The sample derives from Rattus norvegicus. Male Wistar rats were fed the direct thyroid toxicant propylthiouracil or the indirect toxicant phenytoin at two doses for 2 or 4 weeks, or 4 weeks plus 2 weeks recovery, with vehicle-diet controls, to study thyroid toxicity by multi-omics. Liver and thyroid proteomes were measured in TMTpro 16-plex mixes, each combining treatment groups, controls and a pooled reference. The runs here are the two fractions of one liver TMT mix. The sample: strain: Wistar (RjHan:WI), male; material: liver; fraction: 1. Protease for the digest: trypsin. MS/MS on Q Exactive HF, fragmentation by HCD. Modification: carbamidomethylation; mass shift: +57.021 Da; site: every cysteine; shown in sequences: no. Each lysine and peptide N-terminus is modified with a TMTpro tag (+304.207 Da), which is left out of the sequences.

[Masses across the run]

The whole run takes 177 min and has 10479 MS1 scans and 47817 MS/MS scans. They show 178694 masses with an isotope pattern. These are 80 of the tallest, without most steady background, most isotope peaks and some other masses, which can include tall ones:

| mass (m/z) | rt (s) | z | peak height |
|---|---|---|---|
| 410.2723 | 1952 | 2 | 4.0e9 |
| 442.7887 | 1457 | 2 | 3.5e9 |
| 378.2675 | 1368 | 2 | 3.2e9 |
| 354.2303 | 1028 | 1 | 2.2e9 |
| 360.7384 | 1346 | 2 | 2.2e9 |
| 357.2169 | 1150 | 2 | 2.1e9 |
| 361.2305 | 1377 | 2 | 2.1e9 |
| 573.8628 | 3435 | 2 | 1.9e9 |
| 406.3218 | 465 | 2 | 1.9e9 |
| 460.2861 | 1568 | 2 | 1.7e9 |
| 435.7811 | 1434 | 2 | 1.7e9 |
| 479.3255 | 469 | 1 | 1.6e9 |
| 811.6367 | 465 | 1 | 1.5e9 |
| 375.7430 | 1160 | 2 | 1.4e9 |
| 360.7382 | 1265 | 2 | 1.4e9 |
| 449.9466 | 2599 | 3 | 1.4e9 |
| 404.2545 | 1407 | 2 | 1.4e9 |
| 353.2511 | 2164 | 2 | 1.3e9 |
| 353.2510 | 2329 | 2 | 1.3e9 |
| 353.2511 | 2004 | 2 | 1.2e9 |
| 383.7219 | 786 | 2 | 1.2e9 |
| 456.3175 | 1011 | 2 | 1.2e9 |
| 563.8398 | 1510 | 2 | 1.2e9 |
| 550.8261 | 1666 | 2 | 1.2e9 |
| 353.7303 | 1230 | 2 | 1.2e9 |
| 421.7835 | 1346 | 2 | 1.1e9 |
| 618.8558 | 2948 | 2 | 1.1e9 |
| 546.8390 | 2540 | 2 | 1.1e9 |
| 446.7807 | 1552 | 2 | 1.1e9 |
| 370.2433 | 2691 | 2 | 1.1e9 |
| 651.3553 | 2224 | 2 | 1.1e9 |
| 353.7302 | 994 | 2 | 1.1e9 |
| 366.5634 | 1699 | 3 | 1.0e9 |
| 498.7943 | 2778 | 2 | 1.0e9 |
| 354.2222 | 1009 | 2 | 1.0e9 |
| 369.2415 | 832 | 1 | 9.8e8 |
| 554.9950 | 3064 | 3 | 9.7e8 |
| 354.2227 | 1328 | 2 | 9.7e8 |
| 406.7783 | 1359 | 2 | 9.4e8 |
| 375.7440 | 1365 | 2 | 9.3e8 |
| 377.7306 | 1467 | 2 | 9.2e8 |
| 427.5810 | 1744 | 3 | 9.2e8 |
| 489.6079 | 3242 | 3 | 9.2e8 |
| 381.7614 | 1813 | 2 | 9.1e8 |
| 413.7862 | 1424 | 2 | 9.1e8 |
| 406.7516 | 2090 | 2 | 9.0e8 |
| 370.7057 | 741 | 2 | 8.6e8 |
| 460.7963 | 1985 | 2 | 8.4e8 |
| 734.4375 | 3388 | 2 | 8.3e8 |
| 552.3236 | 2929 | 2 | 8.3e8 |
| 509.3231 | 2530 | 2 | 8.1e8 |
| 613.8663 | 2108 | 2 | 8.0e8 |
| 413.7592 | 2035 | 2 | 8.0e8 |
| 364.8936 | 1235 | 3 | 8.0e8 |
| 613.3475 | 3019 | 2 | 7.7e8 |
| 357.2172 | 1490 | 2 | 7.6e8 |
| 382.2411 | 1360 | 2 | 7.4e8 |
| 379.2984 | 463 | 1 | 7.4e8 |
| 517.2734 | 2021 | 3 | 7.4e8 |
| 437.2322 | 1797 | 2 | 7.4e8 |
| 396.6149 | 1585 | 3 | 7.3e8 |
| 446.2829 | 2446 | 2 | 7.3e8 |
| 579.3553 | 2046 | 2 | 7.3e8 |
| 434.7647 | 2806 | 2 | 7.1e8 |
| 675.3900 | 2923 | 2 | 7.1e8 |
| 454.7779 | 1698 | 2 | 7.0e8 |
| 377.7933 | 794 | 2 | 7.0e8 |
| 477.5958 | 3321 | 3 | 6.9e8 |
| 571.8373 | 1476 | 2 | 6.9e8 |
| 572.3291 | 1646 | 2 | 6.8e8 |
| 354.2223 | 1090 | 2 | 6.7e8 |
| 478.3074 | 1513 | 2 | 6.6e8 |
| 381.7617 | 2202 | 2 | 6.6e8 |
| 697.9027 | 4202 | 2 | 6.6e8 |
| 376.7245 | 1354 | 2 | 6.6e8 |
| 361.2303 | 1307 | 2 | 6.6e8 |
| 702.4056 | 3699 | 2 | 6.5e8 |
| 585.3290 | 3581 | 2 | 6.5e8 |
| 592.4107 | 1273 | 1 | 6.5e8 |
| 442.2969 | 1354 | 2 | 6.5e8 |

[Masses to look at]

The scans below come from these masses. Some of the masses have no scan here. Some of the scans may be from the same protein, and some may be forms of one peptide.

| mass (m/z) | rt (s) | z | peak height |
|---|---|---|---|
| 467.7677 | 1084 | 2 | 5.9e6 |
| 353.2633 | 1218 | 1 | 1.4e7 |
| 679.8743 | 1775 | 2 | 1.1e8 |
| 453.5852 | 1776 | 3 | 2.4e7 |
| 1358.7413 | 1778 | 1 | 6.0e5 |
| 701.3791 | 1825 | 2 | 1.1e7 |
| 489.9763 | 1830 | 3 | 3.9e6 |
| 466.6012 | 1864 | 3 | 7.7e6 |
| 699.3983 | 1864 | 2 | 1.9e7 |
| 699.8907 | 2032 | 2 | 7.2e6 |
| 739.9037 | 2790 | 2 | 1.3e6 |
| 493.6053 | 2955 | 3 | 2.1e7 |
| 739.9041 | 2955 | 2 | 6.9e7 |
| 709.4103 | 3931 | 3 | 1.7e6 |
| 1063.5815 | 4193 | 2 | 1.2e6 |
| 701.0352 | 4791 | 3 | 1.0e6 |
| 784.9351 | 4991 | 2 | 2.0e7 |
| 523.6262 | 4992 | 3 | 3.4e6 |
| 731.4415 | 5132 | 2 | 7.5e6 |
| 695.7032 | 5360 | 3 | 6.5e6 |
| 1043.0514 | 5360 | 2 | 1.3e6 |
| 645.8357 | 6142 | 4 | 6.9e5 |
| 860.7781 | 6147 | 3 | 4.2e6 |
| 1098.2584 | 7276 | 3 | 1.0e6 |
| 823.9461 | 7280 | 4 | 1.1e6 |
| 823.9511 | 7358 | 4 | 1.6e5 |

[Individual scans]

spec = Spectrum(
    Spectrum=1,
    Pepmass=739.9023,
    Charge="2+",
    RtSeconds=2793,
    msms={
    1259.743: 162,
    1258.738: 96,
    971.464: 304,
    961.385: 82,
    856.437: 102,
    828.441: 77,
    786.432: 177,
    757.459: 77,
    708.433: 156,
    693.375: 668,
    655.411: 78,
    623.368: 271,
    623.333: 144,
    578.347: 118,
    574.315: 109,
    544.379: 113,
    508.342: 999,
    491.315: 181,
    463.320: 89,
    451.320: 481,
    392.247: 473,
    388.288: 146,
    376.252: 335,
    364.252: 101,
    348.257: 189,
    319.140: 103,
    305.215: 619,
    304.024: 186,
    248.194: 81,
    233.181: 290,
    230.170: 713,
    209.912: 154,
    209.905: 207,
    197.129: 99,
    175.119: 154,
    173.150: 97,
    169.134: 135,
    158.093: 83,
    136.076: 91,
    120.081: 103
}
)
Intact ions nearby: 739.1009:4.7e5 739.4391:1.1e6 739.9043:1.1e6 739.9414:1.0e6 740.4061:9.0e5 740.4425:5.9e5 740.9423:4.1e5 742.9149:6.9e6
Call: SVSDYDGK
Assignment confidence: confident
Protein: Protein disulfide-isomerase (P4hb, P04785)
Peak assignments: imm(Y) 136.076, whole tag 305.215, a1+ 364.252, b1+ 392.247, y1+ 451.320, a2+ 463.320, b2+ 491.315, y2+ 508.342, b3+ 578.347, y3+ 623.368, b4+ 693.375, y4+ 786.432, a5+ 828.441, b5+ 856.437, b6+ 971.464

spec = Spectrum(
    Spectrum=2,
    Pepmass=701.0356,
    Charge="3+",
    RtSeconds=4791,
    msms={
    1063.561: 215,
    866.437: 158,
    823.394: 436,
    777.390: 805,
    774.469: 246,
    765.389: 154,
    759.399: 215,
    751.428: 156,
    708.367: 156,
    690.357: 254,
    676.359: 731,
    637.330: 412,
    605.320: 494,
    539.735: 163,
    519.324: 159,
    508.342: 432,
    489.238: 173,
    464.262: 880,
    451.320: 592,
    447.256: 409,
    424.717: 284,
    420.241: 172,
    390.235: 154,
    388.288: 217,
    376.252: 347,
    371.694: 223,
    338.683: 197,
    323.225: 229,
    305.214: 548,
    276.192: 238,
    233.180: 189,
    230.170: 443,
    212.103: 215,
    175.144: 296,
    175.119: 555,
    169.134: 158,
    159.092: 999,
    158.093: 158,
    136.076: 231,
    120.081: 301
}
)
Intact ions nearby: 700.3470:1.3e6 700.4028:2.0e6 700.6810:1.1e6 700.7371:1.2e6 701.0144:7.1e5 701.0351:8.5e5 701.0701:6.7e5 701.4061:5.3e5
Call: DGQAM[+15.9949]LWDLNEGK
Assignment confidence: confident
Protein: Small ribosomal subunit protein RACK1 (Rack1, P63245)
Peak assignments: imm(W) 159.092, whole tag 305.214, b1+ 420.241, y1+ 451.320, y2+ 508.342, b3+ 605.320, b4+ 676.359, y4+ 751.428, b5-CH4SO+ 759.399, b5+ 823.394

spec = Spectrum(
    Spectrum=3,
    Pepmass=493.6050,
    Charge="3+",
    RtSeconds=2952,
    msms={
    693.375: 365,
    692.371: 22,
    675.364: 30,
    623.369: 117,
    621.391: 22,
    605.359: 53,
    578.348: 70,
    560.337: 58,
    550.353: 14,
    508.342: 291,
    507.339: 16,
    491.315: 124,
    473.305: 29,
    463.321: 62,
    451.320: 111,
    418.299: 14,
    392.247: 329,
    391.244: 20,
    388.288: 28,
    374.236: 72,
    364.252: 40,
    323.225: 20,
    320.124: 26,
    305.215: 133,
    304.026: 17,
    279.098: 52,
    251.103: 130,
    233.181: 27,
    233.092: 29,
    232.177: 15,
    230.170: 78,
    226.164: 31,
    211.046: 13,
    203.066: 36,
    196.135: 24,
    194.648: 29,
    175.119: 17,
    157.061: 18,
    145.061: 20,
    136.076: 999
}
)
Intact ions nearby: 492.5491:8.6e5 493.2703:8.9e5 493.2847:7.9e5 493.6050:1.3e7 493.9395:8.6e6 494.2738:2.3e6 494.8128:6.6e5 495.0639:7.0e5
Same neutral mass as scan 1, in a different charge state, but 3 min later. Shared peaks include that scan's b1+, b2+, b3+, b4+, y1+, y2+ and y3+.
Call: SVSDYDGK
Assignment confidence: confident
Protein: Protein disulfide-isomerase (P4hb, P04785)
Peak assignments: imm(Y) 136.076, internal SD 203.066, y1++ 226.164, internal DY-CO 251.103, internal DY 279.098, whole tag 305.215, a1+ 364.252, b1+ 392.247, y1+ 451.320, a2+ 463.321, b2-H2O+ 473.305, b2+ 491.315, y2+ 508.342, a3+ 550.353, b3-H2O+ 560.337, b3+ 578.348, y3-H2O+ 605.359, y3+ 623.369, b4-H2O+ 675.364, b4+ 693.375

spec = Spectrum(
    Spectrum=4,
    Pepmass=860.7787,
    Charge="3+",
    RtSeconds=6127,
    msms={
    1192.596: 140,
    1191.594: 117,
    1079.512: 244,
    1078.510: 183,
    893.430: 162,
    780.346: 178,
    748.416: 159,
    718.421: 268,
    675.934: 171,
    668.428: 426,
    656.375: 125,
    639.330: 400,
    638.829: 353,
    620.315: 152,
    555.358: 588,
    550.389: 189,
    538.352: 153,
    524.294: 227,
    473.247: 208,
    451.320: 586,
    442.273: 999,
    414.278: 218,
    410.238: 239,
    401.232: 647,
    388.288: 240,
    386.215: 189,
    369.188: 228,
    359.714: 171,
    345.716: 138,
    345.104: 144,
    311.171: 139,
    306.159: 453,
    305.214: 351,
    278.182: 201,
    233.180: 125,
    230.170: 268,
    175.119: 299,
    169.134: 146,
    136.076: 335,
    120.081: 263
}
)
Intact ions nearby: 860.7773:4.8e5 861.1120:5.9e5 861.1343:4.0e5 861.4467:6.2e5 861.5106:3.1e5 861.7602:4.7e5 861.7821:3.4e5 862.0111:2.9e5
Call: HLYTLDGGDIINALCFSPNR
Assignment confidence: confident
Protein: Small ribosomal subunit protein RACK1 (Rack1, P63245)
Peak assignments: imm(F) 120.081, imm(Y) 136.076, y1+ 175.119, b2++ 278.182, whole tag 305.214, internal DGGD 345.104, b3++ 359.714, y3-NH3+ 369.188, y3+ 386.215, b4-H2O++ 401.232, b4++ 410.238, a1+ 414.278, b1+ 442.273, y4+ 473.247, b6++ 524.294, b2+ 555.358, y5+ 620.315, b9++ 638.829, b9++ isotope 639.330, b3+ 718.421, y6+ 780.346, y7+ 893.430, y9+ 1078.510, y9+ isotope 1079.512, y10+ 1191.594, y10+ isotope 1192.596

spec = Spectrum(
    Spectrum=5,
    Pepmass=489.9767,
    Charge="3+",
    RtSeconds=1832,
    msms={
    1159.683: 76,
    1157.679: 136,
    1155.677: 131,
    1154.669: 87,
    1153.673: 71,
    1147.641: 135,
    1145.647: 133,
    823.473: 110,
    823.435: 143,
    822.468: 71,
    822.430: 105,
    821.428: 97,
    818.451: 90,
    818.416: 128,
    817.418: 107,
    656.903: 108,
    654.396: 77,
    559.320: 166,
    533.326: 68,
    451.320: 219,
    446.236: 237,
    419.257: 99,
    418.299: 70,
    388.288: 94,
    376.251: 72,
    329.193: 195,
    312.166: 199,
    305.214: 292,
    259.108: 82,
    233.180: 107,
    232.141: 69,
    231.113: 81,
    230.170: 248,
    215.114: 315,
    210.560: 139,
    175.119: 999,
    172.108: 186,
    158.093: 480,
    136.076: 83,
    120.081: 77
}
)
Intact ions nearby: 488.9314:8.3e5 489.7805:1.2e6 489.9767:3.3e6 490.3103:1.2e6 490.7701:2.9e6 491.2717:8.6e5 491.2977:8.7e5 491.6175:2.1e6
Call: KVTTTPGR
Assignment confidence: probable
Protein: High mobility group protein HMG-I/HMG-Y (Hmga1, Q8K585)
Peak assignments: y1-NH3+ 158.093, y1+ 175.119, y2-NH3+ 215.114, y2+ 232.141, whole tag 305.214, y3-NH3+ 312.166, y3+ 329.193

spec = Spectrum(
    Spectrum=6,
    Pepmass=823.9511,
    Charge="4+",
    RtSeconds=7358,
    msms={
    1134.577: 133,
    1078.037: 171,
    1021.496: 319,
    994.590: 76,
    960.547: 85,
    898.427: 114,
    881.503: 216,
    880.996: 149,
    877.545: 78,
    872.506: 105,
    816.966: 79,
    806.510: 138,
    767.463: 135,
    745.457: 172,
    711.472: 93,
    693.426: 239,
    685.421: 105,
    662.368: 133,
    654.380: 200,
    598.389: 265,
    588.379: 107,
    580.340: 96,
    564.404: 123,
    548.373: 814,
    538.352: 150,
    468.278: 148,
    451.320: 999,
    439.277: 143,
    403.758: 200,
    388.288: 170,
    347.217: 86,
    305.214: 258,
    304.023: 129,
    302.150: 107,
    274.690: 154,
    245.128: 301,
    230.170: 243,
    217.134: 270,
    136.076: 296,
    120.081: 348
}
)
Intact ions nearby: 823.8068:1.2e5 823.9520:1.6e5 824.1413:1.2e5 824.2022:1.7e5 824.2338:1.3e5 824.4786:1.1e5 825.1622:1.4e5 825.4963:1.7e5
Call: QFLLAAEAVDDIPFGITSNSDVFSK
Assignment confidence: probable
Protein: Protein disulfide-isomerase (P4hb, P04785)
Peak assignments: imm(F) 120.081, internal PFG 302.150, whole tag 305.214, y1+ 451.320, y2+ 538.352, b2+ 580.340, y3+ 685.421, b3+ 693.426, y4-NH3+ 767.463, b4+ 806.510, b5+ 877.545, y5-H2O+ 881.503
Probably mixed in: TFTLNLSAPFISQFFK (3+), giving y2+ 598.389, b3+ 654.380, y3+ 745.457, y5+ 960.547, b6+ 994.590

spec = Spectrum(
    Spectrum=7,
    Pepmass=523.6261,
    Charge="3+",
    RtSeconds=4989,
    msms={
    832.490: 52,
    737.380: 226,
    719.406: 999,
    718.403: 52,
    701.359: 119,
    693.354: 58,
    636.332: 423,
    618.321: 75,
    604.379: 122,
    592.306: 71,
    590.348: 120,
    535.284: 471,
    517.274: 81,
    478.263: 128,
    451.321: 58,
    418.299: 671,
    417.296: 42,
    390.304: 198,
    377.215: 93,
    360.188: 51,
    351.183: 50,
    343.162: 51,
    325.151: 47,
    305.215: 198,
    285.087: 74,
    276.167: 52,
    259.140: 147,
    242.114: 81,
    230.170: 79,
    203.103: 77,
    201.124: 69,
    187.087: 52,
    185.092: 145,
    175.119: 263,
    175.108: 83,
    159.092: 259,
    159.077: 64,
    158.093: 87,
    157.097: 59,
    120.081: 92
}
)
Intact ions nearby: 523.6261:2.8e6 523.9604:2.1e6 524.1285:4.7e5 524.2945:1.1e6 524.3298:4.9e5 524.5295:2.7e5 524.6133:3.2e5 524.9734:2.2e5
Call: LWDLTTGTTTR
Assignment confidence: confident
Protein: Small ribosomal subunit protein RACK1 (Rack1, P63245)
Peak assignments: y1-NH3+ 158.093, internal TG 159.077, imm(W) 159.092, internal TT-CO 175.108, y1+ 175.119, internal TT-H2O 185.092, internal TT 203.103, y2-NH3+ 259.140, y2+ 276.167, whole tag 305.215, y3-NH3+ 360.188, y3+ 377.215, a1+ 390.304, b1+ 418.299, y4+ 478.263, y5-H2O+ 517.274, y5+ 535.284, b2+ 604.379, y6-H2O+ 618.321, y6+ 636.332, b3+ 719.406, y7+ 737.380, b4+ 832.490

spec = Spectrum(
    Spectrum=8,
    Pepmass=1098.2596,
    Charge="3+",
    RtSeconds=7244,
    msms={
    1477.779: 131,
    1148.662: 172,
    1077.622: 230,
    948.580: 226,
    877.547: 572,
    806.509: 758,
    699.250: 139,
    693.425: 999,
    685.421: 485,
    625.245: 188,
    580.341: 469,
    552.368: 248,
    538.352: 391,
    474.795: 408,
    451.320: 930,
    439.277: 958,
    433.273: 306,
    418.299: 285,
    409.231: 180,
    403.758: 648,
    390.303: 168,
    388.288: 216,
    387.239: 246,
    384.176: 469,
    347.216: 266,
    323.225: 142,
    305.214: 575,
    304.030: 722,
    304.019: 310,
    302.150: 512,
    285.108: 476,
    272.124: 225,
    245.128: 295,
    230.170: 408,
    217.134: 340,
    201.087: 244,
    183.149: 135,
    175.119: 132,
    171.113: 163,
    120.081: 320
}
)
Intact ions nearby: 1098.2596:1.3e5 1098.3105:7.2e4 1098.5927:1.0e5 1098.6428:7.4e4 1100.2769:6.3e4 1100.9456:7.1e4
Same neutral mass as scan 6, in a different charge state, but 2 min earlier. Shared peaks include that scan's b2+, b3+, b4+, b5+, y1+, y2+ and y3+.
Call: QFLLAAEAVDDIPFGITSNSDVFSK
Assignment confidence: confident
Protein: Protein disulfide-isomerase (P4hb, P04785)
Peak assignments: imm(F) 120.081, internal AAE 272.124, internal PFG 302.150, whole tag 305.214, b1+ 433.273, y1+ 451.320, y2+ 538.352, b2+ 580.341, y3+ 685.421, b3+ 693.425, b4+ 806.509, b5+ 877.547, b6+ 948.580, b7+ 1077.622, b8+ 1148.662, b11+ 1477.779

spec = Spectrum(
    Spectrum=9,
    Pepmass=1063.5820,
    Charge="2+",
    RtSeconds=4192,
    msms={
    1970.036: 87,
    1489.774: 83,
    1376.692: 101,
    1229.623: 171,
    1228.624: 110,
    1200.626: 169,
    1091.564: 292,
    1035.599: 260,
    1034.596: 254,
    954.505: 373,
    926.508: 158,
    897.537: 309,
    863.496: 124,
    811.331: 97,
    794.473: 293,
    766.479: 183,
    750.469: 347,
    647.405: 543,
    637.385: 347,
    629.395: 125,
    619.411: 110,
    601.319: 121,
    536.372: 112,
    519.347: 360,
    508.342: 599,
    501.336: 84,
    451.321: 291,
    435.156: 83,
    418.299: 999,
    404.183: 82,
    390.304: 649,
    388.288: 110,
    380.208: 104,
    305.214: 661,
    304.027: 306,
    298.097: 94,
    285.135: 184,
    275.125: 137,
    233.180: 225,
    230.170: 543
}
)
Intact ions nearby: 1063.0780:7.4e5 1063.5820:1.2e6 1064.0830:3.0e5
Call: ITQFCHHFLEGK via the M+1 peak
Assignment confidence: confident
Protein: Protein disulfide-isomerase (P4hb, P04785)
Peak assignments: internal HH 275.125, internal HF 285.135, internal CH 298.097, whole tag 305.214, a1+ 390.304, b1+ 418.299, internal CHH 435.156, y1+ 451.321, b2-H2O+ 501.336, y2+ 508.342, b2+ 519.347, a3+ 619.411, b3-H2O+ 629.395, y3+ 637.385, b3+ 647.405, y4+ 750.469, a4+ 766.479, b4+ 794.473, y5+ 897.537, a5+ 926.508, b5+ 954.505, y6+ 1034.596, y6+ isotope 1035.599, b6+ 1091.564, a7+ 1200.626, b7+ 1228.624, b7+ isotope 1229.623

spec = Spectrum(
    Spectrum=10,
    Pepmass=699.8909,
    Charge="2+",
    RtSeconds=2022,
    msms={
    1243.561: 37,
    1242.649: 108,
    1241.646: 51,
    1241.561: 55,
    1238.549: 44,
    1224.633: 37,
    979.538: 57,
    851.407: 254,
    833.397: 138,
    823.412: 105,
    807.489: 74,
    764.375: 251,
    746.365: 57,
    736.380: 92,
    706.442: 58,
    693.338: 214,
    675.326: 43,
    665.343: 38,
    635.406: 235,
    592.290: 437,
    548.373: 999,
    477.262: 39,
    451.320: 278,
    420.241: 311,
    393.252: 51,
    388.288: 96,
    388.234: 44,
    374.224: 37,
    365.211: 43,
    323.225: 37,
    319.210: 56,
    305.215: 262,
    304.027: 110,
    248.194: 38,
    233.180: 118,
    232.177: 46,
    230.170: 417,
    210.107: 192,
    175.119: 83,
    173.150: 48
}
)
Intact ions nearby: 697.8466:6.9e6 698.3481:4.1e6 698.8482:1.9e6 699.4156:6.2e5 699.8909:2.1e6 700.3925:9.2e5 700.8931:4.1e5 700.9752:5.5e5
Call: N[+0.9840]GDTASPK
Assignment confidence: confident
Protein: Protein disulfide-isomerase (P4hb, P04785)
Peak assignments: whole tag 305.215, b1+ 420.241, y1+ 451.320, b2+ 477.262, y2+ 548.373, b3+ 592.290, y3+ 635.406, a4+ 665.343, b4-H2O+ 675.326, b4+ 693.338, y4+ 706.442, a5+ 736.380, b5-H2O+ 746.365, b5+ 764.375, y5+ 807.489, a6+ 823.412, b6-H2O+ 833.397, b6+ 851.407, y7+ 979.538

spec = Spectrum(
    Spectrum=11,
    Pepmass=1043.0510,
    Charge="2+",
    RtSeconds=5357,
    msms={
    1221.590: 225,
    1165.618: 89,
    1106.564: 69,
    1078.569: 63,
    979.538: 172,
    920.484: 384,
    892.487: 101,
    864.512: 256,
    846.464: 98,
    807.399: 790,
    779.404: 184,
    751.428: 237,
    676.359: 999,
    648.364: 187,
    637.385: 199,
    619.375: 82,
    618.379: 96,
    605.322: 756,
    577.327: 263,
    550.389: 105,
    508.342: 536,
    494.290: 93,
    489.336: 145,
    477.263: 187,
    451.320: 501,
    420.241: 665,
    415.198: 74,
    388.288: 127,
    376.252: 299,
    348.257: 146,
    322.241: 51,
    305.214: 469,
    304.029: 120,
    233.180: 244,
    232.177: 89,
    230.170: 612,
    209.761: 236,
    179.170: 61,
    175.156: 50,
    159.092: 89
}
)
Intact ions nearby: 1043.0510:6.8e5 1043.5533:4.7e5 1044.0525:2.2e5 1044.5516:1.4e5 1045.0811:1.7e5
Against scan 2, the neutral mass is about 16.00 Da lighter. Recurring here: that scan's b1+, b3+, b4+, y1+, y2+ and y4+. Moved by the same mass: that scan's b5+ to 807.399.
Call: DGQAMLWDLNEGK
Assignment confidence: confident
Protein: Small ribosomal subunit protein RACK1 (Rack1, P63245)
Peak assignments: imm(W) 159.092, whole tag 305.214, internal LWD 415.198, b1+ 420.241, y1+ 451.320, b2+ 477.263, y2+ 508.342, a3+ 577.327, b3+ 605.322, y3-H2O+ 619.375, y3+ 637.385, a4+ 648.364, b4+ 676.359, y4+ 751.428, a5+ 779.404, b5+ 807.399, y5+ 864.512, a6+ 892.487, b6+ 920.484, y6+ 979.538, a7+ 1078.569, b7+ 1106.564, y7+ 1165.618, b8+ 1221.590

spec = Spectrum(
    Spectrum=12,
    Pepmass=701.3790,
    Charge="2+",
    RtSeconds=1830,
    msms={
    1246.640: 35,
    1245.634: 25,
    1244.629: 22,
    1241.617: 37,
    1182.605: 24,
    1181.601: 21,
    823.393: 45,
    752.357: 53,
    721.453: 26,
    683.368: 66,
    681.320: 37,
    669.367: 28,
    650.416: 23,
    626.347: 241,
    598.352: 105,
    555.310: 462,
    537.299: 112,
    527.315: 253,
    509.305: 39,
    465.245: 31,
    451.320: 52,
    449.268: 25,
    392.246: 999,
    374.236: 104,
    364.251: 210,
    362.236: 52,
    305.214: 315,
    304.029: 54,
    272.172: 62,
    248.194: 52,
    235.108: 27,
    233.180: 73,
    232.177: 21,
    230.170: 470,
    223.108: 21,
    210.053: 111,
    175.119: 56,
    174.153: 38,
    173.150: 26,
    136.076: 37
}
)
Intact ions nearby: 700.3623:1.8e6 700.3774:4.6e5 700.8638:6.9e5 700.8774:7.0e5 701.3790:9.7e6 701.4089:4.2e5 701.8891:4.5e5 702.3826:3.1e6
Call: CSEAAQK
Assignment confidence: likely
Protein: Heme oxygenase 2 (Hmox2, P23711), if the peptide is right
Peak assignments: whole tag 305.214, y1+ 451.320, b1+ 465.245, y3+ 650.416, b3+ 681.320, y4+ 721.453, b4+ 752.357, b5+ 823.393

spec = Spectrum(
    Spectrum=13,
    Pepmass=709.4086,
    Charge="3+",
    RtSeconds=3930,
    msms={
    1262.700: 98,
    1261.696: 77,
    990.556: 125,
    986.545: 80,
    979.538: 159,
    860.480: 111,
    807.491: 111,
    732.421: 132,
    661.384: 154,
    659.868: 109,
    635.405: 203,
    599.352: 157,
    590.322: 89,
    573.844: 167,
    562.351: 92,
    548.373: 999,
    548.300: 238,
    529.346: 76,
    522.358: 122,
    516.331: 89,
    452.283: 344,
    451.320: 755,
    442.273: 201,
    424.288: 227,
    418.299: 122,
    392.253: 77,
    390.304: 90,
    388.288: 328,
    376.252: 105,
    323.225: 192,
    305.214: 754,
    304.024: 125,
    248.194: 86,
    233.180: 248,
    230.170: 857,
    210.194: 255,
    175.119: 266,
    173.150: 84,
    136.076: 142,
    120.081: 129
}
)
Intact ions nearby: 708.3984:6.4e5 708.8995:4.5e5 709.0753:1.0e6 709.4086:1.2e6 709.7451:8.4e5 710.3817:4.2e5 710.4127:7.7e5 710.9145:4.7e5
Call: FFKN[+0.9840]GDTASPK via the M+1 peak
Assignment confidence: probable
Protein: Protein disulfide-isomerase (P4hb, P04785)
Peak assignments: imm(F) 120.081, whole tag 305.214, a1+ 424.288, y1+ 451.320, b1+ 452.283, b3++ 516.331, y2+ 548.373, b4++ 573.844, b2+ 599.352, y3+ 635.405, b6++ 659.868, y5+ 807.491, y7+ 979.538

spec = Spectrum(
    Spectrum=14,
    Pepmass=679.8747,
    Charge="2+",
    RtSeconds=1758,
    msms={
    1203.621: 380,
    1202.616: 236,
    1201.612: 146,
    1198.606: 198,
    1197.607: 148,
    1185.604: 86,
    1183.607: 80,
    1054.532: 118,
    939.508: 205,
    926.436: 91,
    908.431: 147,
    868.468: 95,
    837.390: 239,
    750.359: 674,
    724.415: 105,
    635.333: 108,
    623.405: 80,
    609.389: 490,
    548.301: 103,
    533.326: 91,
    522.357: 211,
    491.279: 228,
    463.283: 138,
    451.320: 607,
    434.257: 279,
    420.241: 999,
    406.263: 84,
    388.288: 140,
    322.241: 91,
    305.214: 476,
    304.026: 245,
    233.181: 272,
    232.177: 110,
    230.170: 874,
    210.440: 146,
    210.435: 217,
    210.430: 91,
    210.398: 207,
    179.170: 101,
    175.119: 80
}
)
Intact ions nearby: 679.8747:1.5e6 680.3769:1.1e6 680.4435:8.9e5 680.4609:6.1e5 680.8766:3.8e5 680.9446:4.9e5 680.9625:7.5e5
Call: DAGSDSAK
Assignment confidence: confident
Protein: Protein disulfide-isomerase (P4hb, P04785)
Peak assignments: whole tag 305.214, b1+ 420.241, y1+ 451.320, a2+ 463.283, b2+ 491.279, y2+ 522.357, b3+ 548.301, y3+ 609.389, b4+ 635.333, y4+ 724.415, b5+ 750.359, b6+ 837.390, y6+ 868.468, b7+ 908.431, y7+ 939.508

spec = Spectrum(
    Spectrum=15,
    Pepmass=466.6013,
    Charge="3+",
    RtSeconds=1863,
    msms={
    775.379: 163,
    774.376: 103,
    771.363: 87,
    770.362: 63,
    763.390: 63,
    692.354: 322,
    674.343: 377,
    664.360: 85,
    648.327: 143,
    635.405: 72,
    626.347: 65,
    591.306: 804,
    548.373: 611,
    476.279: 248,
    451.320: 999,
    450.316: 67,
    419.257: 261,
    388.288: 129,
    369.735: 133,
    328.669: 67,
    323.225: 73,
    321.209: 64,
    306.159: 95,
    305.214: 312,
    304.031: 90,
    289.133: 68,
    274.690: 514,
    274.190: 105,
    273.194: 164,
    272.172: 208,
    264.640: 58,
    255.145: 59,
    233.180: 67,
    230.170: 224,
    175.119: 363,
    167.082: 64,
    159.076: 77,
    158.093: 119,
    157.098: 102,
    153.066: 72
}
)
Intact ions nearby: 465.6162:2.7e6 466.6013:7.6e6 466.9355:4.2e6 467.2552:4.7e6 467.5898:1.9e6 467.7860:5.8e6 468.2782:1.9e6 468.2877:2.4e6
Against scan 10, this peptide measures about 0.99 Da lighter. The peaks in common include that scan's y1+, y2+ and y3+. Shifted by that mass: that scan's b1+ to 419.257, b2+ to 476.279, b3+ to 591.306, b4+ to 692.354, b5+ to 763.390.
Call: NGDTASPK
Assignment confidence: confident
Protein: Protein disulfide-isomerase (P4hb, P04785)
Peak assignments: internal AS 159.076, y2++ 274.690, whole tag 305.214, b1+ 419.257, y1+ 451.320, b2+ 476.279, y2+ 548.373, b3+ 591.306, y3+ 635.405, a4+ 664.360, b4-H2O+ 674.343, b4+ 692.354, b5+ 763.390

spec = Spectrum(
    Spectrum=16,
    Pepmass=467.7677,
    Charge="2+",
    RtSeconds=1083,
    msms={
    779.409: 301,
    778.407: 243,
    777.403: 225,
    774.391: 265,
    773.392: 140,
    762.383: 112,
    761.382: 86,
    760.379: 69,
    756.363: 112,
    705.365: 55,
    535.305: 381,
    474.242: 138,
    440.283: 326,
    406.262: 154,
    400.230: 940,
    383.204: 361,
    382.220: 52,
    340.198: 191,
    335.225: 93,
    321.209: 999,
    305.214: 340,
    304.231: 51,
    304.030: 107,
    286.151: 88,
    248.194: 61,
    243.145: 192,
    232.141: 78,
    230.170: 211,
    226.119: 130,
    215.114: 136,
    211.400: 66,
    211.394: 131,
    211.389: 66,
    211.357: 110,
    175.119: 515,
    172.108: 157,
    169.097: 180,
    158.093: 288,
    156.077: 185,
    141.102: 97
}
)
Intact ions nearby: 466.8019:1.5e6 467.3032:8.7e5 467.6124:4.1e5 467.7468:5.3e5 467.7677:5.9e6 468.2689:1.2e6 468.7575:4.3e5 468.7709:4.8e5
Call: not identified

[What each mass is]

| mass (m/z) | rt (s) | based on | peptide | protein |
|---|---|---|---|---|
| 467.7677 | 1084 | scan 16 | no label | - |
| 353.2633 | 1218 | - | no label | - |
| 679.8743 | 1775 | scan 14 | DAGSDSAK | P4hb |
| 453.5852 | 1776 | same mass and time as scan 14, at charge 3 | DAGSDSAK | P4hb |
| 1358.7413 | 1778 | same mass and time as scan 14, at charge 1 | DAGSDSAK | P4hb |
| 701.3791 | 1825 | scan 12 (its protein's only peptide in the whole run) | CSEAAQK (uncertain) | Hmox2, if the peptide is right (rests on one peptide) |
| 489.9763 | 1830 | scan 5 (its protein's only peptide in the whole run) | KVTTTPGR | Hmga1 (rests on one peptide) |
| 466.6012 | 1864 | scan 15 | NGDTASPK | P4hb |
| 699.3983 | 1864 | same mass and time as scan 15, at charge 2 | NGDTASPK | P4hb |
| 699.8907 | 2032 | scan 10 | N[+0.9840]GDTASPK | P4hb |
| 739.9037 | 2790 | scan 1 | SVSDYDGK | P4hb |
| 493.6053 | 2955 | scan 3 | SVSDYDGK | P4hb |
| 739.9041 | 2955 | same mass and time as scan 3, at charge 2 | SVSDYDGK | P4hb |
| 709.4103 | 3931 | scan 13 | FFKN[+0.9840]GDTASPK via the M+1 peak | P4hb |
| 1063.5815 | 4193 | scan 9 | ITQFCHHFLEGK via the M+1 peak | P4hb |
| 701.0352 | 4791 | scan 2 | DGQAM[+15.9949]LWDLNEGK | Rack1 |
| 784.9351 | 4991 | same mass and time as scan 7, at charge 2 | LWDLTTGTTTR | Rack1 |
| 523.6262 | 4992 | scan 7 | LWDLTTGTTTR | Rack1 |
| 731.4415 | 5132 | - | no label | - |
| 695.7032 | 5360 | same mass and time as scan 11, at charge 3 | DGQAMLWDLNEGK | Rack1 |
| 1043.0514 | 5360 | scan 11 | DGQAMLWDLNEGK | Rack1 |
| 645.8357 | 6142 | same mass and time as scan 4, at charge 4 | HLYTLDGGDIINALCFSPNR | Rack1 |
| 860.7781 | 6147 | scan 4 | HLYTLDGGDIINALCFSPNR | Rack1 |
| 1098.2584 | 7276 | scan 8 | QFLLAAEAVDDIPFGITSNSDVFSK | P4hb |
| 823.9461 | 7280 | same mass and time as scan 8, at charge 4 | QFLLAAEAVDDIPFGITSNSDVFSK | P4hb |
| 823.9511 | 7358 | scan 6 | QFLLAAEAVDDIPFGITSNSDVFSK | P4hb |

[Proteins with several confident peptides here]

- Scans 1, 3, 6, 8, 9, 10, 13, 14 and 15: 6 peptides of Protein disulfide-isomerase (P4hb, P04785). These scans cover residues 106-116, 165-197, 266-273 and 341-352 of its 509 residues.
- Scans 2, 4, 7 and 11: 3 peptides of Small ribosomal subunit protein RACK1 (Rack1, P63245). These scans cover residues 89-99 and 213-245 of its 317 residues.